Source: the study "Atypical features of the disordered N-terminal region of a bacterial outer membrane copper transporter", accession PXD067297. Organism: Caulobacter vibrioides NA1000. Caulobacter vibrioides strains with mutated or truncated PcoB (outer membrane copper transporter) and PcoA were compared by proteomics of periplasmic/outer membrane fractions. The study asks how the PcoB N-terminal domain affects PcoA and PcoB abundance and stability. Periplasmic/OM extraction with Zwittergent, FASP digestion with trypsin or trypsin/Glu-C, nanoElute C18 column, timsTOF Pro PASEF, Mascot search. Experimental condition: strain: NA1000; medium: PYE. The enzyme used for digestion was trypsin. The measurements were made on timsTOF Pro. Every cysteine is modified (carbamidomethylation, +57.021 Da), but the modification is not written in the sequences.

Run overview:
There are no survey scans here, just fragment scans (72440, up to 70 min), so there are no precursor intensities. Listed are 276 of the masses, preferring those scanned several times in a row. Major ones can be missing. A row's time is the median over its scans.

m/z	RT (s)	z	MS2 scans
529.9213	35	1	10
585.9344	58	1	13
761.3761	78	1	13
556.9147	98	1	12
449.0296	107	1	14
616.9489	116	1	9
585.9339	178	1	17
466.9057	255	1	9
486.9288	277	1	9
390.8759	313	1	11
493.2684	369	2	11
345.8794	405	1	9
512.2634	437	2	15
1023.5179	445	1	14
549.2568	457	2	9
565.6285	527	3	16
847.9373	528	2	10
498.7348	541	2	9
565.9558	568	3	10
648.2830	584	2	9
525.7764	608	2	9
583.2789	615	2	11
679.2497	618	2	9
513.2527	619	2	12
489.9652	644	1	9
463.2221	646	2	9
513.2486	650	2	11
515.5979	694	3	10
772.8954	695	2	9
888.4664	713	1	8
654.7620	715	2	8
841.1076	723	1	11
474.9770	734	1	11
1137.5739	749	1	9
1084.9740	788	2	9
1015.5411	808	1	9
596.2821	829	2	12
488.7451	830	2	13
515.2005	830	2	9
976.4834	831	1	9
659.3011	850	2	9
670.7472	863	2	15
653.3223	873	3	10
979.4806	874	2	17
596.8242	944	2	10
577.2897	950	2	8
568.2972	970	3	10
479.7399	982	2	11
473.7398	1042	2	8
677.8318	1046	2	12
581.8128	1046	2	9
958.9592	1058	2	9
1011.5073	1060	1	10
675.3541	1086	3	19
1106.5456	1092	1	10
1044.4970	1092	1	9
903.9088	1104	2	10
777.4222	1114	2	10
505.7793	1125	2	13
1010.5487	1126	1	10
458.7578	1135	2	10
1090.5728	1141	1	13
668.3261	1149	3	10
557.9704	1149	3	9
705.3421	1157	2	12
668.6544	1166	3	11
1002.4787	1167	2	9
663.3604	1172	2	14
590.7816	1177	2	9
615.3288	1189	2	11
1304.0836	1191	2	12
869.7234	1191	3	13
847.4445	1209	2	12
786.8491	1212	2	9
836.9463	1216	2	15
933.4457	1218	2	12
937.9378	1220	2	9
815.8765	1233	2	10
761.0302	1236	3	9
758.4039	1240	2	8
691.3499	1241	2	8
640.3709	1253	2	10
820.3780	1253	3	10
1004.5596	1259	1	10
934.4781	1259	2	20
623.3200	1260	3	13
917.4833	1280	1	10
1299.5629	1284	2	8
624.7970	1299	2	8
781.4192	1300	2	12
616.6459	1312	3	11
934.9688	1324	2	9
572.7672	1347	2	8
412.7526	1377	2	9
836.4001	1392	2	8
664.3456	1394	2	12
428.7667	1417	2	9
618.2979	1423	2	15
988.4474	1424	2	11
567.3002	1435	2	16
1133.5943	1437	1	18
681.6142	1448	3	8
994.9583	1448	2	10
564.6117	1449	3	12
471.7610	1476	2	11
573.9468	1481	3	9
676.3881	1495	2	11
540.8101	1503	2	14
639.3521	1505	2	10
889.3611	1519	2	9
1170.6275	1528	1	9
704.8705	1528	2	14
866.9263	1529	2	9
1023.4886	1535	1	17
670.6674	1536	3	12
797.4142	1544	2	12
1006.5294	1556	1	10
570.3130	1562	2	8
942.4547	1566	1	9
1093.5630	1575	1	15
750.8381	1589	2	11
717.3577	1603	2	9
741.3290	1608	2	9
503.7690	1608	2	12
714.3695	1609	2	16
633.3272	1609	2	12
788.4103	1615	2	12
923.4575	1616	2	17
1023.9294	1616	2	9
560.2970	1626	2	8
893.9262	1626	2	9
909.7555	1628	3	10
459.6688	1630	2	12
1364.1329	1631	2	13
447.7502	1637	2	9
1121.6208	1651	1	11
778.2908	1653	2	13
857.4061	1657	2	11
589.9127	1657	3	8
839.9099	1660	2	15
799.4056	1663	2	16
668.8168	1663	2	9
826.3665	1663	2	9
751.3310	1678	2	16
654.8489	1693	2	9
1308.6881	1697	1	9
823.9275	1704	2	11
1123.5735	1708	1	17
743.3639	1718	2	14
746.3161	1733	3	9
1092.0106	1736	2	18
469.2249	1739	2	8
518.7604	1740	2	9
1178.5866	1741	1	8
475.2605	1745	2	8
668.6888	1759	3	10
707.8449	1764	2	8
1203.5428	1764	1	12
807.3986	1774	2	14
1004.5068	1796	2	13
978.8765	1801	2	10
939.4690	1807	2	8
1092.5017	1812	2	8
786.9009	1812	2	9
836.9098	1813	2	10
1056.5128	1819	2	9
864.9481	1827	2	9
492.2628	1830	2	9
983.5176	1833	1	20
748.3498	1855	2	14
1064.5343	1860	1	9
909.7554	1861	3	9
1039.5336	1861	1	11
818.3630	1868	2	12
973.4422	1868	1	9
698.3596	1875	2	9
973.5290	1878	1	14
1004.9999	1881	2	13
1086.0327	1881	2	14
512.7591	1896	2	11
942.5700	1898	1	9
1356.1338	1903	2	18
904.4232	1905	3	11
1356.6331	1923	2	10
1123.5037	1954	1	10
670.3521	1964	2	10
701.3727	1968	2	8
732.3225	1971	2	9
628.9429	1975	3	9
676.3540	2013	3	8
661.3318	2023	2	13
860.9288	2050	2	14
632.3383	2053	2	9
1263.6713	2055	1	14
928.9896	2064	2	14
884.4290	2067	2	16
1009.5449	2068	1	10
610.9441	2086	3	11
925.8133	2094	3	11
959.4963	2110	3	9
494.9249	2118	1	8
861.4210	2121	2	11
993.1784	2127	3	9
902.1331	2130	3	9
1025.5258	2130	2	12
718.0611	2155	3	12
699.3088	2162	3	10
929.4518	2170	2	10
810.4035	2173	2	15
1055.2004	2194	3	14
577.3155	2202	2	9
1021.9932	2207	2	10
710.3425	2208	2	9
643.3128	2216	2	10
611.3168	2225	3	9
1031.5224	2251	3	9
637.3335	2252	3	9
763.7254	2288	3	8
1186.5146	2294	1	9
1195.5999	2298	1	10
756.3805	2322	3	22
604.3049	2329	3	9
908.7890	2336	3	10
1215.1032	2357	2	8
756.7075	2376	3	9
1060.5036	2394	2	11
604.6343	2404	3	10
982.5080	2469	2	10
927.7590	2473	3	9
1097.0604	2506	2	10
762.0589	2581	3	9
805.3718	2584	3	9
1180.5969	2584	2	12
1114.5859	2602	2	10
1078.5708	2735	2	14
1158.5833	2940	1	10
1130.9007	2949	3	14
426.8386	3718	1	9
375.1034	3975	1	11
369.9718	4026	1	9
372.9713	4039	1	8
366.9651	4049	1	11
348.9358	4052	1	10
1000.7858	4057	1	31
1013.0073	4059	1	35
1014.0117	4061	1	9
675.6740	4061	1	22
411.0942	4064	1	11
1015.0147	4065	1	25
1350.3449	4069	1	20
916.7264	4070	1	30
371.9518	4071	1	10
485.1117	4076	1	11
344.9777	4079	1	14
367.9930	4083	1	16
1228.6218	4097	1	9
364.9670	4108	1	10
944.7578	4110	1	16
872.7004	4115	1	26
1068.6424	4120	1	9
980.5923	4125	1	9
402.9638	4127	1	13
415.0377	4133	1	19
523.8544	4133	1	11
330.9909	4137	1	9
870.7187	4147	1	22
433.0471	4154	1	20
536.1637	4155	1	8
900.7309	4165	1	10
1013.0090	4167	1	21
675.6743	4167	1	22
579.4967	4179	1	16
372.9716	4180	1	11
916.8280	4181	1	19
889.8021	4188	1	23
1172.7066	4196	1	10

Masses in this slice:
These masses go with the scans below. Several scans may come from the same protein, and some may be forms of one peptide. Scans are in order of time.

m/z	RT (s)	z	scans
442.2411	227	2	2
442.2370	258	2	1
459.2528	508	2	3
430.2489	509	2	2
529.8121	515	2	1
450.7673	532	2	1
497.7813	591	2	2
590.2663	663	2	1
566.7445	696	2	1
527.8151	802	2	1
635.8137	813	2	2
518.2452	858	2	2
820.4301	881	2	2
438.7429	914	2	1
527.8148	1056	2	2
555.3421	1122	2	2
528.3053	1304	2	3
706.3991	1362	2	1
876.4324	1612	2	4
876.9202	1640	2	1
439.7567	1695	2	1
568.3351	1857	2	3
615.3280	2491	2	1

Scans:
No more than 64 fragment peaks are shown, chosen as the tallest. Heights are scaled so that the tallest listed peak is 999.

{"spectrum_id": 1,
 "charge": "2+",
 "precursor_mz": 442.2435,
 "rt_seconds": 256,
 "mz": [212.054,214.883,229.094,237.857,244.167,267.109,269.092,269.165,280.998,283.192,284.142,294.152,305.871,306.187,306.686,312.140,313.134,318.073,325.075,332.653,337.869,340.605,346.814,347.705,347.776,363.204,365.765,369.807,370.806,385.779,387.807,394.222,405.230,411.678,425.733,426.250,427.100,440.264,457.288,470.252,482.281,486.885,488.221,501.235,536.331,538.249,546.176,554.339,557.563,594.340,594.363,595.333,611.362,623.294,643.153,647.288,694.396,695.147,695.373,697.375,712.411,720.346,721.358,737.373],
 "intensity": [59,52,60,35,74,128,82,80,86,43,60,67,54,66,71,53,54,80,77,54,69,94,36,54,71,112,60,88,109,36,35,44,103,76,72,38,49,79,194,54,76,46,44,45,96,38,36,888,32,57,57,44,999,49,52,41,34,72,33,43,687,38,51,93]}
First choice: GNTGPGRPK - 90%
Fragment assignments: {"y2": 244.17, "y5-NH3^2": 269.17, "y6^2": 306.19, "y7-H2O^2": 347.71, "y4-NH3": 440.26, "y4": 457.29, "y5": 554.34, "y6-NH3": 594.34, "y6": 611.36, "b7-NH3": 623.29, "y7-H2O": 694.40, "y7-NH3": 695.37, "y7": 712.41, "b8-NH3": 720.35, "b8": 737.37}

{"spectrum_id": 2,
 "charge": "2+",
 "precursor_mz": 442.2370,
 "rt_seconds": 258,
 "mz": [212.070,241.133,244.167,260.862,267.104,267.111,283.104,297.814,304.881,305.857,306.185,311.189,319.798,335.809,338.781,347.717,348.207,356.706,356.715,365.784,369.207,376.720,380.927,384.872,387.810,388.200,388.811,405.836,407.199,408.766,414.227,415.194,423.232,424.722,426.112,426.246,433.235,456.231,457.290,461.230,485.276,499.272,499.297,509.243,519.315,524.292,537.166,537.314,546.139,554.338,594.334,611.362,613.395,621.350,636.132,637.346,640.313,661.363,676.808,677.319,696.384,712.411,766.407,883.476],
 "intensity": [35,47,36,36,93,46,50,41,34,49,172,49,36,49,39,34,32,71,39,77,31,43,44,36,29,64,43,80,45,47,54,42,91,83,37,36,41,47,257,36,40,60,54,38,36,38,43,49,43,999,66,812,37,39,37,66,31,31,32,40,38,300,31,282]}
Same precursor as scan 1 and at about the same time. Recurring here: that scan's y2, y4, y5, y6, y6^2 and y7.
First choice: GNTGPGRPK - 90%
Fragment assignments: {"y2": 244.17, "y6^2": 306.19, "y7^2": 356.71, "prec-H2O^2": 433.24, "y4": 457.29, "y5-NH3": 537.31, "y5": 554.34, "y6-NH3": 594.33, "y6": 611.36, "b7": 640.31, "y7": 712.41, "prec": 883.48}

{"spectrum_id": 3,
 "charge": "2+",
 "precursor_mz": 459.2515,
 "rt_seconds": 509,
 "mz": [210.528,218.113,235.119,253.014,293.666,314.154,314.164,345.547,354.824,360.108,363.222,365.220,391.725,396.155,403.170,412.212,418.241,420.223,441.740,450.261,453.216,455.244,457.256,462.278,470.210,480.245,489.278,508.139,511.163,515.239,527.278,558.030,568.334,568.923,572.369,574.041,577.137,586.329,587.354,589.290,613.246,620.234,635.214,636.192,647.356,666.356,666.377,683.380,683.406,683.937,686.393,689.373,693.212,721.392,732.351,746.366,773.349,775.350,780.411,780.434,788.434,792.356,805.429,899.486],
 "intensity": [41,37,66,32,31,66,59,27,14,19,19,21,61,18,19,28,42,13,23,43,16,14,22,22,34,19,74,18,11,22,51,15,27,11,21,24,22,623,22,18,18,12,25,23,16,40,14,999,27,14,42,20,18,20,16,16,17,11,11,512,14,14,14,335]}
First choice: HPPPAVSGR - 99%
Fragment assignments: {"b2": 235.12, "y6^2": 293.67, "b3-H2O": 314.16, "int. PPAV": 365.22, "y4": 418.24, "y5": 489.28, "y6": 586.33, "y7-NH3": 666.36, "y7": 683.38, "y8": 780.43}

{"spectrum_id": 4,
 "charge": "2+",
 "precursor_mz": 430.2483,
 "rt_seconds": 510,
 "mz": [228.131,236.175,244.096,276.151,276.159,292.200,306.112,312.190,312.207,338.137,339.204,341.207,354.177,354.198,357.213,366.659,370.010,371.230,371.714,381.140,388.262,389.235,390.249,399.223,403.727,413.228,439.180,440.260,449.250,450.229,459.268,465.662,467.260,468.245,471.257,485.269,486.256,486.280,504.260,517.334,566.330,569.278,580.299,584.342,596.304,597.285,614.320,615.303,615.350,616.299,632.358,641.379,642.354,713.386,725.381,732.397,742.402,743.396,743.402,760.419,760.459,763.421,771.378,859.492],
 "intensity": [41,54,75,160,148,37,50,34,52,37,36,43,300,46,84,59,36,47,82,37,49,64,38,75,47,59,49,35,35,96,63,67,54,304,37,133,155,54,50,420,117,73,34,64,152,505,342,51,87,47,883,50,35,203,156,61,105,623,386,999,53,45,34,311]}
First choice: VQDKLEK - 99%
Fragment assignments: {"b2": 228.13, "y2": 276.16, "int. DKL": 357.21, "y3-H2O": 371.23, "y6-H2O^2": 371.71, "y3": 389.24, "b4": 471.26, "int. QDKL": 485.27, "int. DKLE": 486.26, "y4": 517.33, "b5-H2O": 566.33, "b5": 584.34, "y5": 632.36, "b6": 713.39, "y6-H2O": 742.40, "y6-NH3": 743.40, "y6": 760.42, "prec": 859.49}

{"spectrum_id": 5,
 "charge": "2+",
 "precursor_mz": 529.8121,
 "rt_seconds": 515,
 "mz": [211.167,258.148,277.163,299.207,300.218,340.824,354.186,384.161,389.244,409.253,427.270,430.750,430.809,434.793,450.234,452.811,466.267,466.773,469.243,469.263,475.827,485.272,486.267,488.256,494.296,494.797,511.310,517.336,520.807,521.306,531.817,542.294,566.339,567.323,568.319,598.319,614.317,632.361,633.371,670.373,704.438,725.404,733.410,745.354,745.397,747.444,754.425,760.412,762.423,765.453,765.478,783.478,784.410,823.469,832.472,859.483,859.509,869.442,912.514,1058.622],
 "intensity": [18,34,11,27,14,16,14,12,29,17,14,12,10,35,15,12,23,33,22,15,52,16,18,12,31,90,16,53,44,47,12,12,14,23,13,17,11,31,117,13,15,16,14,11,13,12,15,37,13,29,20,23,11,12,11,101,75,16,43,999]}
Compared with scan 4, the neutral mass is about 199.13 Da heavier. Shared peaks include that scan's y3, y4, y5 and y6. Moved by the same mass: that scan's b5 to 783.48 (b7 here), b6 to 912.51 (b8 here).
First choice: AKVQDKLEK - 99%
Fragment assignments: {"y2-H2O": 258.15, "b3": 299.21, "y3": 389.24, "b4-H2O": 409.25, "b4": 427.27, "int. QDKL": 485.27, "y8^2": 494.30, "y4": 517.34, "prec-H2O^2": 520.81, "prec-NH3^2": 521.31, "b5": 542.29, "y5": 632.36, "y6": 760.41, "b7-H2O": 765.45, "b7": 783.48, "y7": 859.48, "b8": 912.51, "prec": 1058.62}

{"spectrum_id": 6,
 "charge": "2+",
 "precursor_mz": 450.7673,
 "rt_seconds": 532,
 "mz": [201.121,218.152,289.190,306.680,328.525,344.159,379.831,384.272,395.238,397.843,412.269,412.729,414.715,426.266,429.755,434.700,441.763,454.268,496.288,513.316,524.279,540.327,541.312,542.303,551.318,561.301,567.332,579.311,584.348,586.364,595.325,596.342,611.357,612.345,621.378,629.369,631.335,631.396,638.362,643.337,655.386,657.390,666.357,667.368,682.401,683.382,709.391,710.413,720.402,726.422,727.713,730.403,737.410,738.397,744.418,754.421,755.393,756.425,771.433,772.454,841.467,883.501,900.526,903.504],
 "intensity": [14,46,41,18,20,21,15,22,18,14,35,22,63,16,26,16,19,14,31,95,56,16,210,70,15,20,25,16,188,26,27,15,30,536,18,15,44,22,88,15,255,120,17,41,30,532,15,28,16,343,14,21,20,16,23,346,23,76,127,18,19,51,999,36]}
First choice: RLAAEAAAK - 99%
Fragment assignments: {"y2-NH3": 201.12, "y2": 218.15, "y3": 289.19, "b6^2": 306.68, "a4": 384.27, "b4-NH3": 395.24, "b4": 412.27, "prec-H2O^2": 441.76, "a5": 513.32, "b5-NH3": 524.28, "b5": 541.31, "y6-H2O": 542.30, "b6-NH3": 595.33, "b6": 612.35, "y7": 631.34, "b7-NH3": 666.36, "b7": 683.38, "y8-H2O": 726.42, "y8": 744.42, "b8": 754.42, "prec": 900.53}

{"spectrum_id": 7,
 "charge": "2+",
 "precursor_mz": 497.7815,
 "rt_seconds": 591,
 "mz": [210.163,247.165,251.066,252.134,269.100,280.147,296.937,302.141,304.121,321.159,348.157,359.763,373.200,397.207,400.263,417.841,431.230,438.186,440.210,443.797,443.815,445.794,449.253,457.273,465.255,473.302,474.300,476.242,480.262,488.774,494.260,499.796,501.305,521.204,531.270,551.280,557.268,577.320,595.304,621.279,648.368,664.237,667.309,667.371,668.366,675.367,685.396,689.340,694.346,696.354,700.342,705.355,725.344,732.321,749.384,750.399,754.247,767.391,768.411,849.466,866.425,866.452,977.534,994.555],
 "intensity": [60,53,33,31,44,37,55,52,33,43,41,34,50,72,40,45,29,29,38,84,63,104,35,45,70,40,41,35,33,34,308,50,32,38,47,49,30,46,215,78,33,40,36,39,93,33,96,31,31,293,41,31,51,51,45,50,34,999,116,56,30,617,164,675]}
First choice: KVATTPSYK - 99%
Fragment assignments: {"b2-H2O": 210.16, "int. PSY": 348.16, "y3": 397.21, "b4": 400.26, "y4-H2O": 476.24, "prec-H2O^2": 488.77, "y4": 494.26, "b5": 501.31, "y5": 595.30, "b7-H2O": 667.37, "b7-NH3": 668.37, "b7": 685.40, "y6": 696.35, "y7-H2O": 749.38, "y7": 767.39, "y8": 866.45, "prec": 994.56}

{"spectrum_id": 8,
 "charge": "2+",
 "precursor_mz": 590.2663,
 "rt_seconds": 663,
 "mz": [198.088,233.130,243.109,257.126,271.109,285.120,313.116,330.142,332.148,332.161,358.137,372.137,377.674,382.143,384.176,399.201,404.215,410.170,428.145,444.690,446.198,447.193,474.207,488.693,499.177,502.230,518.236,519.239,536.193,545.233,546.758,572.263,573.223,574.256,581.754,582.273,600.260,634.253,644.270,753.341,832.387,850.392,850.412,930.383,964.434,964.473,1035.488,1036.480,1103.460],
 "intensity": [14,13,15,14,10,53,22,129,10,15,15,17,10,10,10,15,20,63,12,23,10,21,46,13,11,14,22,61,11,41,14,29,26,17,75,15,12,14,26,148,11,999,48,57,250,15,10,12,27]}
First choice: SGANPYADGEAK - 99%
Fragment assignments: {"b3-H2O": 198.09, "int. GAN": 243.11, "b4-NH3": 313.12, "b4": 330.14, "int. PYA": 332.16, "y4": 404.22, "b5-NH3": 410.17, "y9-NH3^2": 474.21, "y10^2": 518.24, "y5": 519.24, "y11^2": 546.76, "y6-H2O": 572.26, "b6-NH3": 573.22, "prec-NH3^2": 581.75, "b7-NH3": 644.27, "y7": 753.34, "y8-H2O": 832.39, "y8": 850.39, "y9": 964.43, "y10": 1035.49}

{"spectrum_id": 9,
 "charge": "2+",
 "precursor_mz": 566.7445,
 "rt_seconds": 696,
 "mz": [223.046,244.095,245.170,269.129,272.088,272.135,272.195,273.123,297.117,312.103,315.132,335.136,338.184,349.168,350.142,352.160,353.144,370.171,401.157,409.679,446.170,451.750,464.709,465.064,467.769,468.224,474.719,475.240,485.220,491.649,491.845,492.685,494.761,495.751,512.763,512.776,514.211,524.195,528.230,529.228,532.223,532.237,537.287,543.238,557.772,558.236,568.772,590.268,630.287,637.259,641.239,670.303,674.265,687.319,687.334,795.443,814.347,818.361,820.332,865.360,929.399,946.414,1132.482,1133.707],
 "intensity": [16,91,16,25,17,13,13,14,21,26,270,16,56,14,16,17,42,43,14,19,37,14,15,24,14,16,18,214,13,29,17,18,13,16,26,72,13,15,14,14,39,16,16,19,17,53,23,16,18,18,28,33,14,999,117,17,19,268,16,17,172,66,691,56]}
First choice: ADQMPDHYR - 99%
Fragment assignments: {"int. DQ": 244.10, "b3-H2O": 297.12, "b3": 315.13, "y2": 338.18, "y6^2": 409.68, "b4": 446.17, "y7-H2O^2": 464.71, "y3": 475.24, "prec-NH3^2": 558.24, "y4": 590.27, "y5-NH3": 670.30, "y5": 687.32, "y6": 818.36, "y7-NH3": 929.40, "y7": 946.41, "prec": 1132.48}

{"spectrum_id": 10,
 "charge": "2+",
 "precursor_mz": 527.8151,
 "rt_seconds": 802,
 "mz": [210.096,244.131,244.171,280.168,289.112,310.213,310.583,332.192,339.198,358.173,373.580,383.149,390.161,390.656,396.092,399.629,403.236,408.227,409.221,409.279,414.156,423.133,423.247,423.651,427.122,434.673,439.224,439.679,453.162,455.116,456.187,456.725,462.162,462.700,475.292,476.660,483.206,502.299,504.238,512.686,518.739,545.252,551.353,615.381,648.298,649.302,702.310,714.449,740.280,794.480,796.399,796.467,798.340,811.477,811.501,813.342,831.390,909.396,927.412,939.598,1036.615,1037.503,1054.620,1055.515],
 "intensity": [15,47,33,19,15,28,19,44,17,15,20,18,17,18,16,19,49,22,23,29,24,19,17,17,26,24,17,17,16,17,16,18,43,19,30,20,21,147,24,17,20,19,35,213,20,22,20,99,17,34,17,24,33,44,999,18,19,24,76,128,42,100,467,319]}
First choice: DKPVIVAANK - 99%
Fragment assignments: {"b2": 244.13, "int. PVI": 310.21, "y3": 332.19, "y4": 403.24, "int. PVIV": 409.28, "y5": 502.30, "int. PVIVAA": 551.35, "y6": 615.38, "y7": 714.45, "b8": 794.48, "y8": 811.50, "y9": 939.60, "prec": 1054.62}

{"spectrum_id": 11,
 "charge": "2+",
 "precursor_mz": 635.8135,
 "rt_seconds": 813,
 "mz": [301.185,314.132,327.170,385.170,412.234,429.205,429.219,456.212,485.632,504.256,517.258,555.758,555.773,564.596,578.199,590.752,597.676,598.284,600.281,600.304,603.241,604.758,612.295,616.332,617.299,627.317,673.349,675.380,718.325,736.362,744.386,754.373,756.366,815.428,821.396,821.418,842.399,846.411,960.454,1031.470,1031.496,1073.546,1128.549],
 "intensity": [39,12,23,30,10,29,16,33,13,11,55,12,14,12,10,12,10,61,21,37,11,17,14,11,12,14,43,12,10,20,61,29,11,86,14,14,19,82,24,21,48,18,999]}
First choice: AAPSEAAGVSEPGK - 99%
Fragment assignments: {"y3": 301.19, "b4": 327.17, "int. APSE": 385.17, "b5": 456.21, "y5": 517.26, "y12-H2O^2": 555.77, "b7": 598.28, "y13^2": 600.30, "y6": 616.33, "y7": 673.35, "b9-H2O": 736.36, "y8": 744.39, "b9": 754.37, "y9": 815.43, "y11": 1031.50, "y12": 1128.55}

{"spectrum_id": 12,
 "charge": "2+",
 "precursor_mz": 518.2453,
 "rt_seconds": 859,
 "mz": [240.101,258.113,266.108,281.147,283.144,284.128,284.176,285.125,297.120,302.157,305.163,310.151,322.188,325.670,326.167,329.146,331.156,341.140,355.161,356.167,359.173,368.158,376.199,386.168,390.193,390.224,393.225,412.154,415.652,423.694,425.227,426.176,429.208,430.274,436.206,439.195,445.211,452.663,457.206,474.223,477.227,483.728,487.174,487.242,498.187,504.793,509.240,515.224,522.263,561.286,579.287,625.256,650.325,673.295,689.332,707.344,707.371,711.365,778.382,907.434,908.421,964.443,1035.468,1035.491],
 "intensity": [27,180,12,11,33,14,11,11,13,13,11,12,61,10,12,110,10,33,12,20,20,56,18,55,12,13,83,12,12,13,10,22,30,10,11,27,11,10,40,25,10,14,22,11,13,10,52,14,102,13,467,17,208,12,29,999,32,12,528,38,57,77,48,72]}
First choice: AGEAGAGEAFR - 99%
Fragment assignments: {"b3-H2O": 240.10, "b3": 258.11, "y5-H2O^2": 281.15, "y2-NH3": 305.16, "y2": 322.19, "y6^2": 325.67, "b4": 329.15, "b5-H2O": 368.16, "y3-NH3": 376.20, "b5": 386.17, "y3": 393.23, "a6": 429.21, "b6-H2O": 439.20, "y9-H2O^2": 445.21, "b6": 457.21, "y10-NH3^2": 474.22, "prec-H2O^2": 509.24, "y4": 522.26, "y5-H2O": 561.29, "y5": 579.29, "b8-H2O": 625.26, "y6": 650.33, "y7-H2O": 689.33, "y7": 707.34, "y8": 778.38, "y9": 907.43, "y10": 964.44, "prec": 1035.49}

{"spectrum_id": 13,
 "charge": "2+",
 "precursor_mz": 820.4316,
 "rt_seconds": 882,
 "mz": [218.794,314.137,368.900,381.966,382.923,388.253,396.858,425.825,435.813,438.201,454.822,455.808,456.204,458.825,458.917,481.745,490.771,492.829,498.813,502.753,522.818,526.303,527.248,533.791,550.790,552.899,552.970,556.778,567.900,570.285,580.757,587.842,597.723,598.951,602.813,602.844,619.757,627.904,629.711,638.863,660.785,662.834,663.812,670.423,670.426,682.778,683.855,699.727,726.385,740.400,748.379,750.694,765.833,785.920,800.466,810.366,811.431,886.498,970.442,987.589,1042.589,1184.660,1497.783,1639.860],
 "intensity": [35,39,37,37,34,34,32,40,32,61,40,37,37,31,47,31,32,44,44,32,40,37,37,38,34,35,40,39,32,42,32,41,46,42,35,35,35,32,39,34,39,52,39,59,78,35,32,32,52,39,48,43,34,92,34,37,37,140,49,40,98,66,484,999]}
Relative to scan 11, this peptide measures about 369.24 Da heavier. Recurring here: that scan's b5. Shifted by that mass: that scan's y3 to 670.43 (y7 here), y5 to 886.50 (y9 here), y7 to 1042.59 (y11 here), y9 to 1184.66 (y13 here), y12 to 1497.78 (y16 here).
First choice: AAPSEAAGVSEPGKAAVK - 90%
Fragment assignments: {"y4": 388.25, "b5-H2O": 438.20, "b5": 456.20, "b6": 527.25, "y7": 670.43, "y16-H2O^2": 740.40, "prec-H2O^2": 811.43, "y9": 886.50, "b11": 970.44, "y11": 1042.59, "y13": 1184.66, "y16": 1497.78, "prec": 1639.86}

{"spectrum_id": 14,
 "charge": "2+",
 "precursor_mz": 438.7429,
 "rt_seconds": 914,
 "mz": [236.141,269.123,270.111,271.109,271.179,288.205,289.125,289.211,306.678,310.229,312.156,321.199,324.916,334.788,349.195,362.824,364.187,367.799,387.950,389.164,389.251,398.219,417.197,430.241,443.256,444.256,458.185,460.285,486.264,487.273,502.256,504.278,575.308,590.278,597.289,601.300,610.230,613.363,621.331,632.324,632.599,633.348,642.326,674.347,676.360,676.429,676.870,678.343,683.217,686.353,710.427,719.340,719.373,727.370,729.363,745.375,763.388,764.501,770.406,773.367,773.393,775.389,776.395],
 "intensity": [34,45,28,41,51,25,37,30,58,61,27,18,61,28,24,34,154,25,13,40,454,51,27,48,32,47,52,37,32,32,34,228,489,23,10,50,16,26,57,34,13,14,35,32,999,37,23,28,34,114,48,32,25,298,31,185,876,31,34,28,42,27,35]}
First choice: LSTADTIR - 99%
Fragment assignments: {"y2-NH3": 271.18, "y2": 288.21, "int. TADT": 389.16, "y3": 389.25, "y4-H2O": 486.26, "y4": 504.28, "y5": 575.31, "y6": 676.36, "y7-H2O": 745.38, "y7": 763.39}

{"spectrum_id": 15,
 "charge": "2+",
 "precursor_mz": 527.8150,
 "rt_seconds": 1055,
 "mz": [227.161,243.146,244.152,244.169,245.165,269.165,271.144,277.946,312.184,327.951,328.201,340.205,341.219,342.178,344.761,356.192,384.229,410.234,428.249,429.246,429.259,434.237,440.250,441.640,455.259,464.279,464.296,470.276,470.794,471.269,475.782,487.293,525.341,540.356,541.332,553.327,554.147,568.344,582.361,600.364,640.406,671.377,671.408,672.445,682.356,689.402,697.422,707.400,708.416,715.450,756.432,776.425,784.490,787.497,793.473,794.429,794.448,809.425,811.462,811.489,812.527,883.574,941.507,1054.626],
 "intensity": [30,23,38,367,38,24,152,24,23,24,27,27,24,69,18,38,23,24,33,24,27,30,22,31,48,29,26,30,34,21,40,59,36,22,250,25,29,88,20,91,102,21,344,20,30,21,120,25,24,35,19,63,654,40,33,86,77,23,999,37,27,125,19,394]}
First choice: NGVIAIKDPK - 99%
Fragment assignments: {"a3": 243.15, "y2": 244.17, "b3": 271.14, "b7-NH3^2": 340.21, "int. GVIA": 341.22, "b4": 384.23, "int. AIKD": 428.25, "b5": 455.26, "y9^2": 470.79, "y4": 487.29, "b6": 568.34, "y5-H2O": 582.36, "y5": 600.36, "y6": 671.41, "y7": 784.49, "b8-NH3": 794.45, "b8": 811.46, "y8": 883.57, "prec": 1054.63}

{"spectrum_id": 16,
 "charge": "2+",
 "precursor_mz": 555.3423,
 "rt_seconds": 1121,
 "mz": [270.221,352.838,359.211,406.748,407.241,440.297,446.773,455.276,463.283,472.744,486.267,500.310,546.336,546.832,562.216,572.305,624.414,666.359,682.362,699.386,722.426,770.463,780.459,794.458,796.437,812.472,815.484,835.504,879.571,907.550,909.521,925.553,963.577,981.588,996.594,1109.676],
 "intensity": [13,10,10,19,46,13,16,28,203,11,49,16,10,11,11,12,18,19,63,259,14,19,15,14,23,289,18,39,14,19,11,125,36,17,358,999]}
First choice: IAIIGRPNAGK - 99%
Fragment assignments: {"a3": 270.22, "y8^2": 406.75, "int. IIGR": 440.30, "y9^2": 463.28, "y5": 486.27, "prec-H2O^2": 546.34, "prec-NH3^2": 546.83, "b6": 624.41, "y7-NH3": 682.36, "y7": 699.39, "y8": 812.47, "b8": 835.50, "y9": 925.55, "b10": 963.58, "y10": 996.59, "prec": 1109.68}

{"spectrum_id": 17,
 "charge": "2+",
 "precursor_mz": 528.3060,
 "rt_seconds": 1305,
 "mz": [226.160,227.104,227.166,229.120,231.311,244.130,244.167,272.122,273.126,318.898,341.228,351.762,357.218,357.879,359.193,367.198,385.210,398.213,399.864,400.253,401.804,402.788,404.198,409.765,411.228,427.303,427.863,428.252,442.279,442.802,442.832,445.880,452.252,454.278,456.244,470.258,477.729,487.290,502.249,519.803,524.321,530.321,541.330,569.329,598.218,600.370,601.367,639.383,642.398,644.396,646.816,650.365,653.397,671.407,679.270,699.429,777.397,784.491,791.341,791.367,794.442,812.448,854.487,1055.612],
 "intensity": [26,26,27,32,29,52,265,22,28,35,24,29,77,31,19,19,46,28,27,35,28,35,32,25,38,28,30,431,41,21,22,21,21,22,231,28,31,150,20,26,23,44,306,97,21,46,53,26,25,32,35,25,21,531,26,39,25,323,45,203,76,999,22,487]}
Compared with scan 15, this peptide measures about 0.98 Da heavier. Shared peaks include scan 15's y2, y4, y5, y6 and y7. Moved by the same mass: that scan's b3 to 272.12, b4 to 385.21, b5 to 456.24, b6 to 569.33, b8 to 812.45.
First choice: N(+0.98)GVIAIKDPK - 98%
Fragment assignments: {"a3": 244.13, "y2": 244.17, "b3": 272.12, "y3": 359.19, "b4-H2O": 367.20, "b4": 385.21, "b8-NH3^2": 398.21, "a5": 428.25, "y8^2": 442.28, "b5": 456.24, "y4-NH3": 470.26, "y4": 487.29, "a6": 541.33, "b6": 569.33, "y5": 600.37, "y6-H2O": 653.40, "y6": 671.41, "y7": 784.49, "b8-H2O": 794.44, "b8": 812.45, "prec": 1055.61}

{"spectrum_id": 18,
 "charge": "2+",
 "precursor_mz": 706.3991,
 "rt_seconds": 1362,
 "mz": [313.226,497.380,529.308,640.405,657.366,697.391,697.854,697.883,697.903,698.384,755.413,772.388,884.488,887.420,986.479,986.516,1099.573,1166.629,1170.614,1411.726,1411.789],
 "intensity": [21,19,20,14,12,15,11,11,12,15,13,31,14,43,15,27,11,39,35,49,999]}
First choice: KLAIVDDQPGVTR - 99%
Fragment assignments: {"b3": 313.23, "y5": 529.31, "b6": 640.41, "y6": 657.37, "prec-H2O^2": 697.39, "prec-NH3^2": 697.88, "prec-NH3^2 M+1": 698.38, "y7": 772.39, "y8": 887.42, "y9": 986.48, "y10": 1099.57, "y11": 1170.61, "prec": 1411.79}

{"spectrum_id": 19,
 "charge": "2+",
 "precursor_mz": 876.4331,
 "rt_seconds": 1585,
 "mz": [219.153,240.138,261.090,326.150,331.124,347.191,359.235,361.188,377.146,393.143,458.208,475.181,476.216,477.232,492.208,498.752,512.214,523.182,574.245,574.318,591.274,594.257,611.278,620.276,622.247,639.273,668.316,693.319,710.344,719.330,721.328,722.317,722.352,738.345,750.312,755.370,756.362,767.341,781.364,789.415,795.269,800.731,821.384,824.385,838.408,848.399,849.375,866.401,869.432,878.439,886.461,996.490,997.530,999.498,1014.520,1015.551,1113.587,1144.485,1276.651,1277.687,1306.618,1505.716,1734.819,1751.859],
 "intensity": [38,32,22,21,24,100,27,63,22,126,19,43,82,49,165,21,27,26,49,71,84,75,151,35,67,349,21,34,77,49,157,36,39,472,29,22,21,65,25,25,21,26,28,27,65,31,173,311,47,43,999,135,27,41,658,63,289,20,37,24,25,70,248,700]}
First choice: VFNDYVQPNTQVAEK - 99%
Fragment assignments: {"a2": 219.15, "y3": 347.19, "b3": 361.19, "int. FND": 377.15, "int. NDY": 393.14, "b4-H2O": 458.21, "b4": 476.22, "int. NDYV": 492.21, "y9-H2O^2": 498.75, "y5": 574.32, "a5": 611.28, "b5-NH3": 622.25, "b5": 639.27, "b6-NH3": 721.33, "b6": 738.35, "y7": 789.42, "a7": 838.41, "b7-H2O": 848.40, "b7-NH3": 849.38, "b7": 866.40, "y8-NH3": 869.43, "y8": 886.46, "y9": 1014.52, "y10": 1113.59, "y11": 1276.65, "b11": 1306.62, "y13": 1505.72, "prec": 1751.86}

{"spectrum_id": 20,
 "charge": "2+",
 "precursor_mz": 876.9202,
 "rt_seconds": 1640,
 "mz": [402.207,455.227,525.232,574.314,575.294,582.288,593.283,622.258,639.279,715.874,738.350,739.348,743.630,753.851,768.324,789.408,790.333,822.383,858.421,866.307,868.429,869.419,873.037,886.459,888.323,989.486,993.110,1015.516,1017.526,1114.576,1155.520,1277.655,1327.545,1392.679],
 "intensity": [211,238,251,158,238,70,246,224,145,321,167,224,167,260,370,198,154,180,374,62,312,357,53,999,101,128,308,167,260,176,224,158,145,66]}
Against scan 19, this peptide measures about 0.97 Da heavier. Recurring here: that scan's b5, b6, y5, y7 and y8. Moved by the same mass: that scan's y9 to 1015.52, y10 to 1114.58.
First choice: VFNDYVQ(+0.98)PNTQVAEK - 99%
Fragment assignments: {"y5": 574.31, "b5-NH3": 622.26, "b5": 639.28, "b6": 738.35, "y13^2": 753.85, "y7": 789.41, "prec-NH3^2": 868.43, "y8-NH3": 869.42, "y8": 886.46, "y9": 1015.52, "y10": 1114.58, "y11": 1277.66, "y12": 1392.68}

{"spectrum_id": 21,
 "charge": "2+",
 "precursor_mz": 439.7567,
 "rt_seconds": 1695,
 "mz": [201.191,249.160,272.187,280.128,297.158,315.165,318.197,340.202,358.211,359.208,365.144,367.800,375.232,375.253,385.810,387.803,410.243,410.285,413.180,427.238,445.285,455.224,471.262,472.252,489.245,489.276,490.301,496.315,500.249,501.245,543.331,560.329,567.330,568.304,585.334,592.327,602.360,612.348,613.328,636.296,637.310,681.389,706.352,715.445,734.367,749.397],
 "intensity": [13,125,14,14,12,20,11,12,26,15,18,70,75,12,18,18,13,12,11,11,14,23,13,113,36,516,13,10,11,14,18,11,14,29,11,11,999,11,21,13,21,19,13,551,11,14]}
First choice: YLINSLR - 99%
Fragment assignments: {"a2": 249.16, "int. INS-H2O": 297.16, "int. INS": 315.17, "y3-NH3": 358.21, "y3": 375.23, "y4-H2O": 471.26, "y4-NH3": 472.25, "y4": 489.28, "y5-NH3": 585.33, "y5": 602.36, "y6": 715.45}

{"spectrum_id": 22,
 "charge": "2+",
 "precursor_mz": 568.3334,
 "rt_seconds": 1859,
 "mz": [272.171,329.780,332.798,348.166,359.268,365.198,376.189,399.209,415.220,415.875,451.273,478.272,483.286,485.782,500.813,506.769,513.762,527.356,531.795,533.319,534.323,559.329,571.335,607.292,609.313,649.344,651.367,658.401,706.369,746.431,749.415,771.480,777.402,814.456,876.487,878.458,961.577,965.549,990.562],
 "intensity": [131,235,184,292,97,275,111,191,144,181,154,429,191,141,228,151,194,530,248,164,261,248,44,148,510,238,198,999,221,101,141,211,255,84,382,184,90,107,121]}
First choice: GIGHLMPAVIK - 99%
Fragment assignments: {"y3": 359.27, "b4": 365.20, "int. MPAV": 399.21, "b5": 478.27, "y9^2": 483.29, "y5": 527.36, "prec-H2O^2": 559.33, "b6": 609.31, "y6": 658.40, "b7": 706.37, "a8": 749.42, "y7": 771.48, "b8": 777.40, "b9": 876.49, "y9": 965.55}

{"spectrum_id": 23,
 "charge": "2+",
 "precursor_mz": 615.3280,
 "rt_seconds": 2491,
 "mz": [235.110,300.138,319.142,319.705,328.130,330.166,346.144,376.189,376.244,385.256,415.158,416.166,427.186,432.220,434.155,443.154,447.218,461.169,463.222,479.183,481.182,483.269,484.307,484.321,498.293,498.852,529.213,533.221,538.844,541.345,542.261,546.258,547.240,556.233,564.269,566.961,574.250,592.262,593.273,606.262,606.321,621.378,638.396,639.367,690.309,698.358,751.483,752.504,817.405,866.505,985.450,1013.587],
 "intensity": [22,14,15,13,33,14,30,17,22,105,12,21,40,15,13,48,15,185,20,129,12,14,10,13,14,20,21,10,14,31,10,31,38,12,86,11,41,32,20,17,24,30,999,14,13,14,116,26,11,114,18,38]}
First choice: ESFDLPGVPLR - 99%
Fragment assignments: {"int. SF": 235.11, "y6^2": 319.71, "b3-H2O": 346.14, "int. FDL": 376.19, "y7^2": 376.24, "y3": 385.26, "b4-H2O": 461.17, "int. SFDL": 463.22, "b4": 479.18, "y4": 484.32, "y9-H2O^2": 498.29, "y5": 541.35, "a5": 564.27, "b5-H2O": 574.25, "b5": 592.26, "prec-H2O^2": 606.32, "y6-NH3": 621.38, "y6": 638.40, "y7": 751.48, "y8": 866.51, "y9": 1013.59}

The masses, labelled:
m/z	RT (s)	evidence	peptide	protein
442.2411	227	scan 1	GNTGPGRPK	der
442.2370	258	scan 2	GNTGPGRPK	der
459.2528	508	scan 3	HPPPAVSGR	der
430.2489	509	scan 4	VQDKLEK	der
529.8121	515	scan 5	AKVQDKLEK	der
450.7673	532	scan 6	RLAAEAAAK	der
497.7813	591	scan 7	KVATTPSYK	der
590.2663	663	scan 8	SGANPYADGEAK	der
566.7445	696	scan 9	ADQMPDHYR	der
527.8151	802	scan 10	DKPVIVAANK	der
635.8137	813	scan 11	AAPSEAAGVSEPGK	der
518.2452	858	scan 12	AGEAGAGEAFR	der
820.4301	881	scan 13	AAPSEAAGVSEPGKAAVK	der
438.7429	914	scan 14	LSTADTIR	der
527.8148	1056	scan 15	NGVIAIKDPK	Lipoprotein (A0A0H3CD03)
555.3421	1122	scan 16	IAIIGRPNAGK	der
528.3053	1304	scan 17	N(+0.98)GVIAIKDPK	Lipoprotein (A0A0H3CD03)
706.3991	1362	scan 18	KLAIVDDQPGVTR	der
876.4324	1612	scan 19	VFNDYVQPNTQVAEK	Lipoprotein (A0A0H3CD03)
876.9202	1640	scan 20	VFNDYVQ(+0.98)PNTQVAEK	Lipoprotein (A0A0H3CD03)
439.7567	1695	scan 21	YLINSLR	der
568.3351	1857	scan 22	GIGHLMPAVIK	der
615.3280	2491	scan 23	ESFDLPGVPLR	der

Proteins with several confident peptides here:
- Scans 1, 2, 3, 4, 5, 6, 7, 8, 9, 10, 11, 12, 13, 14, 16, 18, 21, 22 and 23: 18 peptides of GTPase Der (der, A0A0H3CA55). These scans cover residues 26-38, 111-120, 125-135, 181-191, 240-256, 338-348, 373-381, 405-413, 415-432, 437-448, 480-488, 516-533, 545-553 and 578-586 of its 588 residues.
- Scans 15, 17, 19 and 20: 2 peptides of Lipoprotein (CCNA_02747, A0A0H3CD03). These scans cover residues 66-80 and 153-162 of its 270 residues.